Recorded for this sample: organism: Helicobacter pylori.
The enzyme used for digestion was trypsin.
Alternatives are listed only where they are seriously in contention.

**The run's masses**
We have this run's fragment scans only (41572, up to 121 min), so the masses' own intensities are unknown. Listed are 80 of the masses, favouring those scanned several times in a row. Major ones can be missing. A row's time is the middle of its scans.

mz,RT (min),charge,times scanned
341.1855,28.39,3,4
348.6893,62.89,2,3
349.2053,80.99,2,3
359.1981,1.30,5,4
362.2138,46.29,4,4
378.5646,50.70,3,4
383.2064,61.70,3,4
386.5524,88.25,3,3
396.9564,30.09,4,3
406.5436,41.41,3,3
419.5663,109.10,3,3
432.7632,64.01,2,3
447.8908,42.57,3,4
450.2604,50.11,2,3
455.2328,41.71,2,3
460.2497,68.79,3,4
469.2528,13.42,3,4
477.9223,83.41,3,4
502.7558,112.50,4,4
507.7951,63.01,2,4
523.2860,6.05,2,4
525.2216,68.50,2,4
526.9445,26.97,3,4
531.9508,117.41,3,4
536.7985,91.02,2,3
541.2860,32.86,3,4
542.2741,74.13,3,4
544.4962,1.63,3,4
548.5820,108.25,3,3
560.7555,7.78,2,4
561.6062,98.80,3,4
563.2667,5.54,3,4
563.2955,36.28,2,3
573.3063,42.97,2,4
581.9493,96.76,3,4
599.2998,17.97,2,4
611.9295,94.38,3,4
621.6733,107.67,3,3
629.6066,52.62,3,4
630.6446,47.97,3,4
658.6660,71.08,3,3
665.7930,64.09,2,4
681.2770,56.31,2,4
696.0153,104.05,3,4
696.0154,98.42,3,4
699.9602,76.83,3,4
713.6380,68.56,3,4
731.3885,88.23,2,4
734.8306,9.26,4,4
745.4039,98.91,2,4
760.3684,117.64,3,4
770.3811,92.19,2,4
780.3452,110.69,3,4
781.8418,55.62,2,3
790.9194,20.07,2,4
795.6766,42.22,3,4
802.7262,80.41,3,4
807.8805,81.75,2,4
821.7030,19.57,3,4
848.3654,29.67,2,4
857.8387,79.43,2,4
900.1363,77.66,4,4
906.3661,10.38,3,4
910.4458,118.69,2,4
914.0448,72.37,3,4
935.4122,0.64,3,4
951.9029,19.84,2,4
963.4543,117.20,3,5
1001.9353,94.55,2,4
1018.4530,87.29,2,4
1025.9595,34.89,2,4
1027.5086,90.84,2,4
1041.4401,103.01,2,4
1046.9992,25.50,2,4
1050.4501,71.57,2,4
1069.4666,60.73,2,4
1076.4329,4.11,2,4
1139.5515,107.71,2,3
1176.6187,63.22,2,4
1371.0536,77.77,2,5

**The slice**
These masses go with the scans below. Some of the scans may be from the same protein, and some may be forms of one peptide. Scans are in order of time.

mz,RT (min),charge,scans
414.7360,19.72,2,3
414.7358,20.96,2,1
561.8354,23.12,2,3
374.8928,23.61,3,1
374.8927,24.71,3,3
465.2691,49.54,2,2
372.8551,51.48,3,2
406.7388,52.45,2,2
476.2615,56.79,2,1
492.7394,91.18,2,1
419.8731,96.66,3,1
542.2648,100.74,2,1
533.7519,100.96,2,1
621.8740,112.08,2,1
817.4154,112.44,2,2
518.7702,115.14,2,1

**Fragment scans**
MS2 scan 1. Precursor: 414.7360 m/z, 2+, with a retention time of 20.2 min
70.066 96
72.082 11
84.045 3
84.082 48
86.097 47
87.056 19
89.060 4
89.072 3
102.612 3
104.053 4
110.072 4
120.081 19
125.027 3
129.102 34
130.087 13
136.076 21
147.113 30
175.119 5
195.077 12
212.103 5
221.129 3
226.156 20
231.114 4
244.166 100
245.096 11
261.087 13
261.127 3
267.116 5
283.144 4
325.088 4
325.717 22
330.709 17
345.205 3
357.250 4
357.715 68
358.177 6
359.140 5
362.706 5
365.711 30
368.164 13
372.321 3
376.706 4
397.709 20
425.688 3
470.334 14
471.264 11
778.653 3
Identified fragments: 147.113: y1 +K, 244.166: y2 +P, 357.250: y3 +L, 470.334: y4 +L, 357.715: y6 2+ +PM[Oxidation], 212.103: b2 +NP, 359.140: b3 +M[Oxidation], 129.102: y1-H2O, 130.087: y1-NH3, 226.156: y2-H2O, 325.717: y6-CH4SO 2+, 195.077: b2-NH3, 87.056: a1, 245.096: PM[Oxidation] internal, 261.127: M[Oxidation]L internal, 358.177: PM[Oxidation]L internal, 471.264: PM[Oxidation]LL internal, 70.066: imm(P), 84.082: imm(K-NH3), 86.097: imm(L/I), 104.053: imm(M)
ID: NPM[Oxidation]LLPK
Est. probability: 99%
Close rivals: none
Source protein: Large ribosomal subunit protein uL5 (rplE, P56033)

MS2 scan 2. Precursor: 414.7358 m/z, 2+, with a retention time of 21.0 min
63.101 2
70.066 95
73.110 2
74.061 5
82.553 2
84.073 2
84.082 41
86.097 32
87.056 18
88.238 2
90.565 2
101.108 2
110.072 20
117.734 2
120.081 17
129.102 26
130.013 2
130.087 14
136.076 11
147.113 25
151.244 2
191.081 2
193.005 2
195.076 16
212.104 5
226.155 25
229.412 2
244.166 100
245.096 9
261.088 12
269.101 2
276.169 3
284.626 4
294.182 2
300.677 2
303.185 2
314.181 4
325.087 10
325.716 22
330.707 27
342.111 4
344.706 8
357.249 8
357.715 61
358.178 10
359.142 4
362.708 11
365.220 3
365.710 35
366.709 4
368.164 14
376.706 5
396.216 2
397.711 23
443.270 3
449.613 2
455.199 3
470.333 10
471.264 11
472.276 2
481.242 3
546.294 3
Same precursor as scan 1. Shared peaks include that scan's b2, b3, y1, y2, y3, y4 and y6 2+.
Identified fragments: 147.113: y1 +K, 244.166: y2 +P, 357.249: y3 +L, 470.333: y4 +L, 357.715: y6 2+ +PM[Oxidation], 212.104: b2 +NP, 359.142: b3 +M[Oxidation], 129.102: y1-H2O, 130.087: y1-NH3, 226.155: y2-H2O, 300.677: y5-NH3 2+, 325.716: y6-CH4SO 2+, 195.076: b2-NH3, 342.111: b3-NH3, 455.199: b4-NH3, 87.056: a1, 245.096: PM[Oxidation] internal, 358.178: PM[Oxidation]L internal, 471.264: PM[Oxidation]LL internal, 70.066: imm(P), 84.082: imm(K-NH3), 86.097: imm(L/I), 101.108: imm(K)
ID: NPM[Oxidation]LLPK
Est. probability: 99%
Close rivals: none
Source protein: Large ribosomal subunit protein uL5 (rplE, P56033)

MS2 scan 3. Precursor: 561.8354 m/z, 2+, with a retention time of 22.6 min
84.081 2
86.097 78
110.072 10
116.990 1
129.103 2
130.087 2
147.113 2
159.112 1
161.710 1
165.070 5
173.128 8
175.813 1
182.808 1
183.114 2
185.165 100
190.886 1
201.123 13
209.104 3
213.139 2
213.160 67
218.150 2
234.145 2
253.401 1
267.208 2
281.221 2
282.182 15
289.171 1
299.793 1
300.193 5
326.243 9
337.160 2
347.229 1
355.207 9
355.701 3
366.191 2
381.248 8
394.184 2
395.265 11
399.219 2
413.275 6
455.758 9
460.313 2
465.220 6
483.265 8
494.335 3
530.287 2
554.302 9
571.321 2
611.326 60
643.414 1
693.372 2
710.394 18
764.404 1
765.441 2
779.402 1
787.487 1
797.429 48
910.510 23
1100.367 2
Identified fragments: 147.113: y1 +K, 218.150: y2 +A, 355.207: y3 +H, 483.265: y5 +GA, 554.302: y6 +A, 611.326: y7 +G, 710.394: y8 +V, 355.701: y8 2+, 797.429: y9 +S, 399.219: y9 2+, 910.510: y10 +I, 455.758: y10 2+, 213.160: b2 +IV, 326.243: b3 +I, 413.275: b4 +S, 129.103: y1-H2O, 130.087: y1-NH3, 201.123: y2-NH3, 693.372: y8-NH3, 395.265: b4-H2O, 494.335: b5-H2O, 185.165: a2, 209.104: AH internal, 282.182: VIS-H2O internal, 300.193: VIS internal, 337.160: AGAH internal, 84.081: imm(K-NH3), 86.097: imm(L/I), 110.072: imm(H)
ID: IVISVGAGAHAK
Est. probability: 99%
Close rivals: none
Source protein: Large ribosomal subunit protein uL5 (rplE, P56033)

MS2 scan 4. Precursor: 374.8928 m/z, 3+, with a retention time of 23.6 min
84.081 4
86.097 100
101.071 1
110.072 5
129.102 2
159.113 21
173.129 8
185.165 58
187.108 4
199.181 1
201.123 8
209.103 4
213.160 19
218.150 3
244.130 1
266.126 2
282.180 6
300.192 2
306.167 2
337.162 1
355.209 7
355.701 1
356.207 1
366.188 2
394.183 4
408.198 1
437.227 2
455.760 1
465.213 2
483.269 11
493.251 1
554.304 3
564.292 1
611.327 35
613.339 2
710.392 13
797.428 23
Same neutral mass as scan 3, in a different charge state. The peaks in common include that scan's y3, y5, y6, y7, y8, y8 2+, y9 and y10 2+.
Identified fragments: 218.150: y2 +AK, 355.209: y3 +H, 483.269: y5 +GA, 554.304: y6 +A, 611.327: y7 +G, 306.167: y7 2+, 710.392: y8 +V, 355.701: y8 2+, 797.428: y9 +S, 455.760: y10 2+ +I, 213.160: b2 +IV, 129.102: y1-H2O, 201.123: y2-NH3, 185.165: a2, 159.113: SV-CO internal, 187.108: SV internal, 209.103: AH internal, 244.130: SVG internal, 266.126: GAH internal, 282.180: VIS-H2O internal, 300.192: VIS internal, 337.162: AGAH internal, 84.081: imm(K-NH3), 86.097: imm(L/I), 110.072: imm(H)
ID: IVISVGAGAHAK
Est. probability: 99%
Close rivals: none
Source protein: Large ribosomal subunit protein uL5 (rplE, P56033)

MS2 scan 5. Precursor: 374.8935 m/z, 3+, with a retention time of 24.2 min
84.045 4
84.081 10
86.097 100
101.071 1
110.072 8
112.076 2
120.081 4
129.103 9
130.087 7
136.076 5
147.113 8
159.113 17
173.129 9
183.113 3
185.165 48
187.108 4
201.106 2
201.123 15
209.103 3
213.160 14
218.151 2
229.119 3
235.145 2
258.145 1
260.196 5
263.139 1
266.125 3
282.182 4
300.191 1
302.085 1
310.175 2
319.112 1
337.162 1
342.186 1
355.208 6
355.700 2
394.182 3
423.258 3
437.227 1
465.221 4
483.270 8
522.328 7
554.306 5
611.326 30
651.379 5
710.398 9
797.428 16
The same precursor as scan 4. Shared peaks include that scan's y2, y3, y5, y6, y7, y8, y8 2+ and y9.
Identified fragments: 147.113: y1 +K, 218.151: y2 +A, 355.208: y3 +H, 483.270: y5 +GA, 554.306: y6 +A, 611.326: y7 +G, 710.398: y8 +V, 355.700: y8 2+, 797.428: y9 +S, 213.160: b2 +IV, 129.103: y1-H2O, 130.087: y1-NH3, 201.123: y2-NH3, 185.165: a2, 159.113: SV-CO internal, 187.108: SV internal, 209.103: AH internal, 266.125: GAH internal, 282.182: VIS-H2O internal, 300.191: VIS internal, 337.162: AGAH internal, 84.081: imm(K-NH3), 86.097: imm(L/I), 110.072: imm(H)
ID: IVISVGAGAHAK
Est. probability: 99%
Close rivals: none
Source protein: Large ribosomal subunit protein uL5 (rplE, P56033)

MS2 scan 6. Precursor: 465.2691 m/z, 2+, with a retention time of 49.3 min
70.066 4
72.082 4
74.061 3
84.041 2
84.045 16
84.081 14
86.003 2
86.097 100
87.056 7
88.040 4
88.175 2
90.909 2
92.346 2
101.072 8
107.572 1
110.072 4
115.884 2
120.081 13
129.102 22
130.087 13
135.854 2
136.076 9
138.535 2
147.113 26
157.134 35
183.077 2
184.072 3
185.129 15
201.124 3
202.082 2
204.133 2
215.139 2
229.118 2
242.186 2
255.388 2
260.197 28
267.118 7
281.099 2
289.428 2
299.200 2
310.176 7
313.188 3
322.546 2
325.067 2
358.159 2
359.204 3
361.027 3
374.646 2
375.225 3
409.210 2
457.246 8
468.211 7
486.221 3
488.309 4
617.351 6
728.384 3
Identified fragments: 147.113: y1 +K, 260.197: y2 +I, 375.225: y3 +D, 488.309: y4 +L, 617.351: y5 +E, 185.129: b2 +LA, 313.188: b3 +Q, 129.102: y1-H2O, 130.087: y1-NH3, 242.186: y2-H2O, 728.384: y6-NH3, 157.134: a2, 201.124: LD-CO internal, 229.118: LD internal, 358.159: ELD internal, 486.221: QELD internal, 84.045: imm(E-H2O), 84.081: imm(K-NH3), 86.097: imm(L/I), 88.040: imm(D), 101.072: imm(Q)
ID: LAQELDIK
Est. probability: 75%
Close rivals: LAQELDLK - 20%
The I/L forms fit the peaks equally well.
Source protein: Large ribosomal subunit protein uL5 (rplE, P56033)

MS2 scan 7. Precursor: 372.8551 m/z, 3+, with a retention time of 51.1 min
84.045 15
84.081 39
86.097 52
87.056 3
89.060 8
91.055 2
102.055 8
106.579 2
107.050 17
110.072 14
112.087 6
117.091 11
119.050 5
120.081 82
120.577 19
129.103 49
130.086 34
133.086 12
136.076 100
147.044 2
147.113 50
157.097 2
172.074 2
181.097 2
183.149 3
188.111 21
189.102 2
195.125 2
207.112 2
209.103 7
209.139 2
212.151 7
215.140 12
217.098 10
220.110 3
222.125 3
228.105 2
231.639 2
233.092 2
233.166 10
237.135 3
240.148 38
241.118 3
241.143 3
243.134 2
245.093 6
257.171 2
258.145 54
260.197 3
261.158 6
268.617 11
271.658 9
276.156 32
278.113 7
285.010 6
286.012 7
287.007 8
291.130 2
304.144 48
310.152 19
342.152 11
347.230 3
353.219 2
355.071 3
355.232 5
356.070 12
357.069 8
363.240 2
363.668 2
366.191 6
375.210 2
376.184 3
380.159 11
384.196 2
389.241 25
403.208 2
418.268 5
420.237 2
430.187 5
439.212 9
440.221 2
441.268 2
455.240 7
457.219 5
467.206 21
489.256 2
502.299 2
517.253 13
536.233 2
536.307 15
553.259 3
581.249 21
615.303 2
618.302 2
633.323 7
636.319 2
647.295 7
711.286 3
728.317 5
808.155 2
Identified fragments: 147.113: y1 +K, 276.156: y2 +E, 389.241: y3 +L, 195.125: y3 2+, 536.307: y4 +F, 304.144: b2 +RM[Oxidation], 467.206: b3 +Y, 581.249: b4 +N, 291.130: b4 2+, 728.317: b5 +F, 129.103: y1-H2O, 130.086: y1-NH3, 258.145: y2-H2O, 633.323: y5-NH3, 240.148: b2-CH4SO, 403.208: b3-CH4SO, 517.253: b4-CH4SO, 711.286: b5-NH3, 439.212: a3, 553.259: a4, 215.140: LE-CO internal, 233.166: FL-CO internal, 243.134: LE internal, 261.158: FL internal, 278.113: YN internal, 84.045: imm(E-H2O), 84.081: imm(K-NH3), 86.097: imm(L/I), 87.056: imm(N), 102.055: imm(E), 112.087: imm(R-NH3), 120.081: imm(F), 136.076: imm(Y)
ID: RM[Oxidation]YNFLEK
Est. probability: 99%
Close rivals: none
Source protein: Large ribosomal subunit protein uL5 (rplE, P56033)
Likely also present: TAHFIEASLK, charge 3, m/z 372.87; its peaks: 260.197: y2, 310.152: b3, 347.230: y3, 418.268: y4, 457.219: b4

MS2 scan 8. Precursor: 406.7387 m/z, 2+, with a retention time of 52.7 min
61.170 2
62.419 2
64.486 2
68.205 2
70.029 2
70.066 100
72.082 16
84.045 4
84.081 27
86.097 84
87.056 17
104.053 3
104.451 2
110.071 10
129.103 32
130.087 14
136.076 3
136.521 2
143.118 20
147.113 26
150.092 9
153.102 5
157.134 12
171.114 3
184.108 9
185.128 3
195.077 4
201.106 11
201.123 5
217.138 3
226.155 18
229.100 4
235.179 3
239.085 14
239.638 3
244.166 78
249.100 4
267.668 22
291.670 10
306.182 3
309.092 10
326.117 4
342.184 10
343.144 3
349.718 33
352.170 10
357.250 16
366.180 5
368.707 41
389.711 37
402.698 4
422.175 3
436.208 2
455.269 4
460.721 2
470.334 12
Against scan 2, this peptide measures about 15.99 Da lighter. Recurring here: scan 2's y1, y2, y3 and y4. Moved by the same mass, divided by the ion's charge: scan 2's b3 to 343.144, y6 2+ to 349.718.
Identified fragments: 147.113: y1 +K, 244.166: y2 +P, 357.250: y3 +L, 470.334: y4 +L, 349.718: y6 2+ +PM, 343.144: b3 +NPM, 129.103: y1-H2O, 130.087: y1-NH3, 226.155: y2-H2O, 195.077: b2-NH3, 326.117: b3-NH3, 87.056: a1, 184.108: a2, 201.106: PM-CO internal, 229.100: PM internal, 342.184: PML internal, 455.269: PMLL internal, 70.066: imm(P), 84.081: imm(K-NH3), 86.097: imm(L/I), 104.053: imm(M)
ID: NPMLLPK
Est. probability: 95%
Close rivals: none
Source protein: Large ribosomal subunit protein uL5 (rplE, P56033)

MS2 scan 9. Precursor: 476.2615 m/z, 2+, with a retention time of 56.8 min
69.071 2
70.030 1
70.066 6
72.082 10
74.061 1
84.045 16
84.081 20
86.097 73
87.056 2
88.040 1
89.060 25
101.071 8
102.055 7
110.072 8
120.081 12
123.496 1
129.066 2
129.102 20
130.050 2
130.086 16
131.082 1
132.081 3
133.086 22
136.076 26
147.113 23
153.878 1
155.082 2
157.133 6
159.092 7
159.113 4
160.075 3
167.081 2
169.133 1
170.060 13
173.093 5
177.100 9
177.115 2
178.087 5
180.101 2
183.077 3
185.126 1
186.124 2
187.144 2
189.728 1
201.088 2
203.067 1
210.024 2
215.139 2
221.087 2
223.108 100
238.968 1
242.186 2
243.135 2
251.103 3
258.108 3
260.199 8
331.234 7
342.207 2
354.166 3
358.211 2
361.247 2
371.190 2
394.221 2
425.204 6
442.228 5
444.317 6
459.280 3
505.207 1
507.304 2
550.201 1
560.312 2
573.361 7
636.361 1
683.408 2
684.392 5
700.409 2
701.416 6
Identified fragments: 147.113: y1 +K, 260.199: y2 +L, 331.234: y3 +A, 444.317: y4 +L, 573.361: y5 +E, 701.416: y6 +Q, 251.103: b2 +SY, 129.102: y1-H2O, 130.086: y1-NH3, 242.186: y2-H2O, 683.408: y6-H2O, 684.392: y6-NH3, 342.207: y6-H2O 2+, 223.108: a2, 215.139: EL-CO internal, 243.135: EL internal, 258.108: QE internal, 371.190: QEL internal, 442.228: QELA internal, 84.045: imm(E-H2O), 84.081: imm(K-NH3), 86.097: imm(L/I), 101.071: imm(Q), 102.055: imm(E), 136.076: imm(Y)
ID: SYQELALK
Est. probability: 99%
Close rivals: none
Source protein: Type-2 restriction enzyme (F7218_01905, A0A7K1NZ40)

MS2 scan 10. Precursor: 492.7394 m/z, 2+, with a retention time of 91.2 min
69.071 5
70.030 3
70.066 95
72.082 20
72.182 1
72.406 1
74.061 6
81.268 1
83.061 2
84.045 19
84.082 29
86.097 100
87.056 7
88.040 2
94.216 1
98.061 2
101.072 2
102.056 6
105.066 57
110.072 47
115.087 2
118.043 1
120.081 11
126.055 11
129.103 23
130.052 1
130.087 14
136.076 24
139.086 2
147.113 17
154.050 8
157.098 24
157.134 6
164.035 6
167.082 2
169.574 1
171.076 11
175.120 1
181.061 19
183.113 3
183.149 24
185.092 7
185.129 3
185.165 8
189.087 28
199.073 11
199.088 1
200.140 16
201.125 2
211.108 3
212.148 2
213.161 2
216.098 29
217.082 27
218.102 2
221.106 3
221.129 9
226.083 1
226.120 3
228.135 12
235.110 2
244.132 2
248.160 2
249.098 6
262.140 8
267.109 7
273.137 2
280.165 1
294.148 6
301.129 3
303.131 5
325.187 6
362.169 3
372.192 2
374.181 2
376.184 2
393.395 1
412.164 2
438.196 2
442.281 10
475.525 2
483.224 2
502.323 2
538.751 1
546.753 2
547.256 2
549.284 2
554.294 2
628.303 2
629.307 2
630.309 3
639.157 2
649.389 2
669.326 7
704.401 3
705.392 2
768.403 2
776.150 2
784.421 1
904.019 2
Identified fragments: 147.113: y1 +K, 294.148: y2 +M[Oxidation], 554.294: y4 +FL, 669.326: y5 +D, 768.403: y6 +V, 217.082: b2 +SE, 129.103: y1-H2O, 130.087: y1-NH3, 704.401: y6-CH4SO, 376.184: y6-NH3 2+, 199.073: b2-H2O, 189.087: a2, 362.169: VDF internal, 72.082: imm(V), 84.045: imm(E-H2O), 84.082: imm(K-NH3), 86.097: imm(L/I), 88.040: imm(D), 102.056: imm(E), 120.081: imm(F)
ID: SEVDFLM[Oxidation]K
Est. probability: 99%
Close rivals: none
Source protein: Isoprenyl transferase (uppS, P55984)

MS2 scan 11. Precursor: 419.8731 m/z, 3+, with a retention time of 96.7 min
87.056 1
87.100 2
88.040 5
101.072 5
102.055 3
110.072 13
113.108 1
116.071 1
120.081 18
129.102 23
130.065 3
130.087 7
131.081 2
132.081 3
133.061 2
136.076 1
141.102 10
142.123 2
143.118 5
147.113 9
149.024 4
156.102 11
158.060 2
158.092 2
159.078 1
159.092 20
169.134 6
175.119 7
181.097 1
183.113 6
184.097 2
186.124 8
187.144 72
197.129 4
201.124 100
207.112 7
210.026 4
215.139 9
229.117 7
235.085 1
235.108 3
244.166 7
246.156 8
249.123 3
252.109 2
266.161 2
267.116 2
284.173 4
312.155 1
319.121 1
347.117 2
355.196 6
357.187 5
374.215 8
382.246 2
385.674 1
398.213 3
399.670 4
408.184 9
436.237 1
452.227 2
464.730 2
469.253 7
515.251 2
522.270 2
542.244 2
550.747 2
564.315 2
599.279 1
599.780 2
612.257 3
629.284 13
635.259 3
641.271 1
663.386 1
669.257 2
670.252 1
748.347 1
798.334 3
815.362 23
Identified fragments: 147.113: y1 +K, 284.173: y2 +H, 398.213: y3 +N, 469.253: y4 +A, 629.284: y5 +C[Carbamidomethyl], 815.362: y6 +W, 408.184: y6 2+, 464.730: y7 2+ +I, 515.251: y8 2+ +T, 229.117: b2 +DI, 129.102: y1-H2O, 130.087: y1-NH3, 266.161: y2-H2O, 452.227: y4-NH3, 612.257: y5-NH3, 798.334: y6-NH3, 399.670: y6-NH3 2+, 312.155: b3-H2O, 88.040: a1, 201.124: a2, 187.144: IT-CO internal, 197.129: IT-H2O internal, 215.139: IT internal, 252.109: NH internal, 319.121: WC[Carbamidomethyl]-CO internal, 347.117: WC[Carbamidomethyl] internal, 87.056: imm(N), 110.072: imm(H), 159.092: imm(W)
ID: DITIWC[Carbamidomethyl]ANHK
Est. probability: 99%
Close rivals: none
Source protein: Isoprenyl transferase (uppS, P55984)

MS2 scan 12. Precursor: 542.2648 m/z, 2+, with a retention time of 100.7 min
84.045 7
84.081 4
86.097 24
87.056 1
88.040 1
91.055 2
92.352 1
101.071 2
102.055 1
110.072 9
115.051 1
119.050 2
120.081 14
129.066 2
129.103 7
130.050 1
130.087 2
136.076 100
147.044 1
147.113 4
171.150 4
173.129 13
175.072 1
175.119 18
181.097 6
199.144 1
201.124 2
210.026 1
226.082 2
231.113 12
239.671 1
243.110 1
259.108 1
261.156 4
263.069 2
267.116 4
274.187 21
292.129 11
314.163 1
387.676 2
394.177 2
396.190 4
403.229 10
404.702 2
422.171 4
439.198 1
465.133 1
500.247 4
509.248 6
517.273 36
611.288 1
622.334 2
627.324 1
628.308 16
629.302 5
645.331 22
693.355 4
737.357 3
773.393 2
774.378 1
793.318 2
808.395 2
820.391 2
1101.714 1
Identified fragments: 175.119: y1 +R, 274.187: y2 +V, 403.229: y3 +E, 517.273: y4 +N, 645.331: y5 +Q, 808.395: y6 +Y, 404.702: y6 2+, 439.198: b3 +QFY, 500.247: y4-NH3, 627.324: y5-H2O, 628.308: y5-NH3, 314.163: y5-H2O 2+, 396.190: y6-NH3 2+, 259.108: b2-NH3, 422.171: b3-NH3, 793.318: b6-NH3, 101.071: a1, 243.110: QN internal, 292.129: YQ internal, 84.045: imm(E-H2O), 87.056: imm(N), 102.055: imm(E), 120.081: imm(F), 136.076: imm(Y)
ID: QFYQNEVR
Est. probability: 99%
Close rivals: none
Source protein: a variant or close relative of Large ribosomal subunit protein uL5 (rplE, P56033)

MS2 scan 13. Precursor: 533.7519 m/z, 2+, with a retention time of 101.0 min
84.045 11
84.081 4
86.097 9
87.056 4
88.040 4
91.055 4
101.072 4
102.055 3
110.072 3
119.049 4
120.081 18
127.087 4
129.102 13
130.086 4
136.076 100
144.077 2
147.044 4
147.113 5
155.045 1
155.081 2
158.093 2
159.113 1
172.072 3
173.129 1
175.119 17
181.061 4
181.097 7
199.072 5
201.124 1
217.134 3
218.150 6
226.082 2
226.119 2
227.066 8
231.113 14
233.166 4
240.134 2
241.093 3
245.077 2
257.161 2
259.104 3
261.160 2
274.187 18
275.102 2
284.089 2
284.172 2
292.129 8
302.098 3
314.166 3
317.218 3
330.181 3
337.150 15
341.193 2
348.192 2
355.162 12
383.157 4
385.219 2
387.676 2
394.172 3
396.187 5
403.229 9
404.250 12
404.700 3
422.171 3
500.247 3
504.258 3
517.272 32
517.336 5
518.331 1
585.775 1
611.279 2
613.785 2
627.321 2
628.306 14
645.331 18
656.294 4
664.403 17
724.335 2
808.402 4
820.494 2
Relative to scan 12, the neutral mass is about 17.03 Da lighter. Recurring here: scan 12's y1, y2, y3, y4, y5, y6 and y6 2+. Moved by the same mass: that scan's b3 to 422.171.
Identified fragments: 175.119: y1 +R, 274.187: y2 +V, 403.229: y3 +E, 517.272: y4 +N, 645.331: y5 +Q, 808.402: y6 +Y, 404.700: y6 2+, 422.171: b3 +[Gln->pyro-Glu]-QFY, 158.093: y1-NH3, 257.161: y2-NH3, 385.219: y3-H2O, 500.247: y4-NH3, 627.321: y5-H2O, 628.306: y5-NH3, 314.166: y5-H2O 2+, 396.187: y6-NH3 2+, 84.045: a1, 231.113: a2, 394.172: a3, 292.129: YQ internal, 87.056: imm(N), 101.072: imm(Q), 102.055: imm(E), 120.081: imm(F), 136.076: imm(Y)
ID: [Gln->pyro-Glu]-QFYQNEVR
Est. probability: 99%
Close rivals: none
Source protein: a variant or close relative of Large ribosomal subunit protein uL5 (rplE, P56033)
Likely also present: EDGVFISVAK, charge 2, m/z 532.79; its peaks: 147.113: y1, 218.150: y2, 245.077: b2, 302.098: b3, 317.218: y3, 404.250: y4, 517.336: y5, 664.403: y6, 820.494: y8

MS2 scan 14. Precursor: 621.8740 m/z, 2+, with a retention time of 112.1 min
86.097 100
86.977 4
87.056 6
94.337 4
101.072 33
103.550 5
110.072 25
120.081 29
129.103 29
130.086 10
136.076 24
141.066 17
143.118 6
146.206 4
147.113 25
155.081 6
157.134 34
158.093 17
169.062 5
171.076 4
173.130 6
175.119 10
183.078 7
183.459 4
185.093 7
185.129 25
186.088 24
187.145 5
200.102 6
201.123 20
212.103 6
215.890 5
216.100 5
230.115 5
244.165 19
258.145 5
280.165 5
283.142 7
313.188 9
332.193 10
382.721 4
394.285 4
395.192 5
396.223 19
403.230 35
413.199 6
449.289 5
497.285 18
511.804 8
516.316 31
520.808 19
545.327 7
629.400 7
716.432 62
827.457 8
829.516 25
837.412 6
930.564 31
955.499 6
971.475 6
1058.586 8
Identified fragments: 147.113: y1 +K, 332.193: y3 +GQ, 403.230: y4 +A, 516.316: y5 +I, 629.400: y6 +L, 716.432: y7 +S, 829.516: y8 +I, 930.564: y9 +T, 185.129: b2 +IA, 313.188: b3 +Q, 129.103: y1-H2O, 130.086: y1-NH3, 258.145: y2-NH3, 520.808: y10-H2O 2+, 396.223: b4-H2O, 157.134: a2, 158.093: GQ-CO internal, 173.130: IS-CO internal, 186.088: GQ internal, 200.102: AQ internal, 201.123: IS internal, 212.103: QT-H2O internal, 230.115: QT internal, 86.097: imm(L/I), 101.072: imm(Q)
ID: IAQTISLIAGQK
Est. probability: 99%
Close rivals: none
Source protein: Large ribosomal subunit protein uL5 (rplE, P56033)

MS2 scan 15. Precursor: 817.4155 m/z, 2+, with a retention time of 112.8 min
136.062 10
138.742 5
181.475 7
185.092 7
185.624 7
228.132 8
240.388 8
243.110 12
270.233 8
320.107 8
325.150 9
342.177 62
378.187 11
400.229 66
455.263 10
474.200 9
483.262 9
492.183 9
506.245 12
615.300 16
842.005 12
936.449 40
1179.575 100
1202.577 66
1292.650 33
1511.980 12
Identified fragments: no assignments
ID: unidentified

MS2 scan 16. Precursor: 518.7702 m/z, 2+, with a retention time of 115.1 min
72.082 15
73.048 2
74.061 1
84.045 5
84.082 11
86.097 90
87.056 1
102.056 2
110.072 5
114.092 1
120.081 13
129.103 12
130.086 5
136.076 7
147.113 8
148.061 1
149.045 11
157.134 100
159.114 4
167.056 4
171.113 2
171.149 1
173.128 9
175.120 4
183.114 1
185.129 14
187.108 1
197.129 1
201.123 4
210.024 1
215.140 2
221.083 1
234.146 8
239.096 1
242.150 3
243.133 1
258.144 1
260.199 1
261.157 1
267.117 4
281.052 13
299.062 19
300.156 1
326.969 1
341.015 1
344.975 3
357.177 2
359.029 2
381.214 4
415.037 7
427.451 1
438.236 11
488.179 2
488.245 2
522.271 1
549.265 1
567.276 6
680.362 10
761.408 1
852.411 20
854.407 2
Identified fragments: 147.113: y1 +K, 234.146: y2 +S, 381.214: y3 +F, 438.236: y4 +G, 567.276: y5 +E, 680.362: y6 +L, 852.411: y8 +GD, 185.129: b2 +AI, 242.150: b3 +G, 357.177: b4 +D, 129.103: y1-H2O, 130.086: y1-NH3, 549.265: y5-H2O, 157.134: a2, 171.113: IG internal, 215.140: LE-CO internal, 243.133: LE internal, 300.156: LEG internal, 84.045: imm(E-H2O), 84.082: imm(K-NH3), 86.097: imm(L/I), 102.056: imm(E), 120.081: imm(F)
ID: AIGDLEGFSK
Est. probability: 99%
Close rivals: none
Source protein: Isoprenyl transferase (uppS, P55984)

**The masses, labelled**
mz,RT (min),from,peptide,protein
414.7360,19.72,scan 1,NPM[Oxidation]LLPK,rplE
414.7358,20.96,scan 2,NPM[Oxidation]LLPK,rplE
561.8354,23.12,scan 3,IVISVGAGAHAK,rplE
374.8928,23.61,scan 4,IVISVGAGAHAK,rplE
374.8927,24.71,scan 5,IVISVGAGAHAK,rplE
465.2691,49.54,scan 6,LAQELDIK (I or L uncertain),rplE
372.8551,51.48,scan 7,RM[Oxidation]YNFLEK,rplE
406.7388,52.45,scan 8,NPMLLPK,rplE
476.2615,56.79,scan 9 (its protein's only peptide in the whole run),SYQELALK,Type-2 restriction enzyme (A0A7K1NZ40) (rests on one peptide)
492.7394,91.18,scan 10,SEVDFLM[Oxidation]K,uppS
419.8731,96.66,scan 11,DITIWC[Carbamidomethyl]ANHK,uppS
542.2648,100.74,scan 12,QFYQNEVR,a variant or close relative of rplE
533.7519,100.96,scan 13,[Gln->pyro-Glu]-QFYQNEVR,a variant or close relative of rplE
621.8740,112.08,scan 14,IAQTISLIAGQK,rplE
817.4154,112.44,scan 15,unknown,-
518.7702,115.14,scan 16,AIGDLEGFSK,uppS

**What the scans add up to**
- Scans 1, 2, 3, 4, 5, 6, 7, 8, 12, 13 and 14: 6 peptides of Large ribosomal subunit protein uL5 (rplE, P56033) or of its close relatives.
- Scans 10, 11 and 16: 3 peptides of Isoprenyl transferase (uppS, P55984). These scans cover residues 39-48, 67-74 and 96-105 of its 234 residues.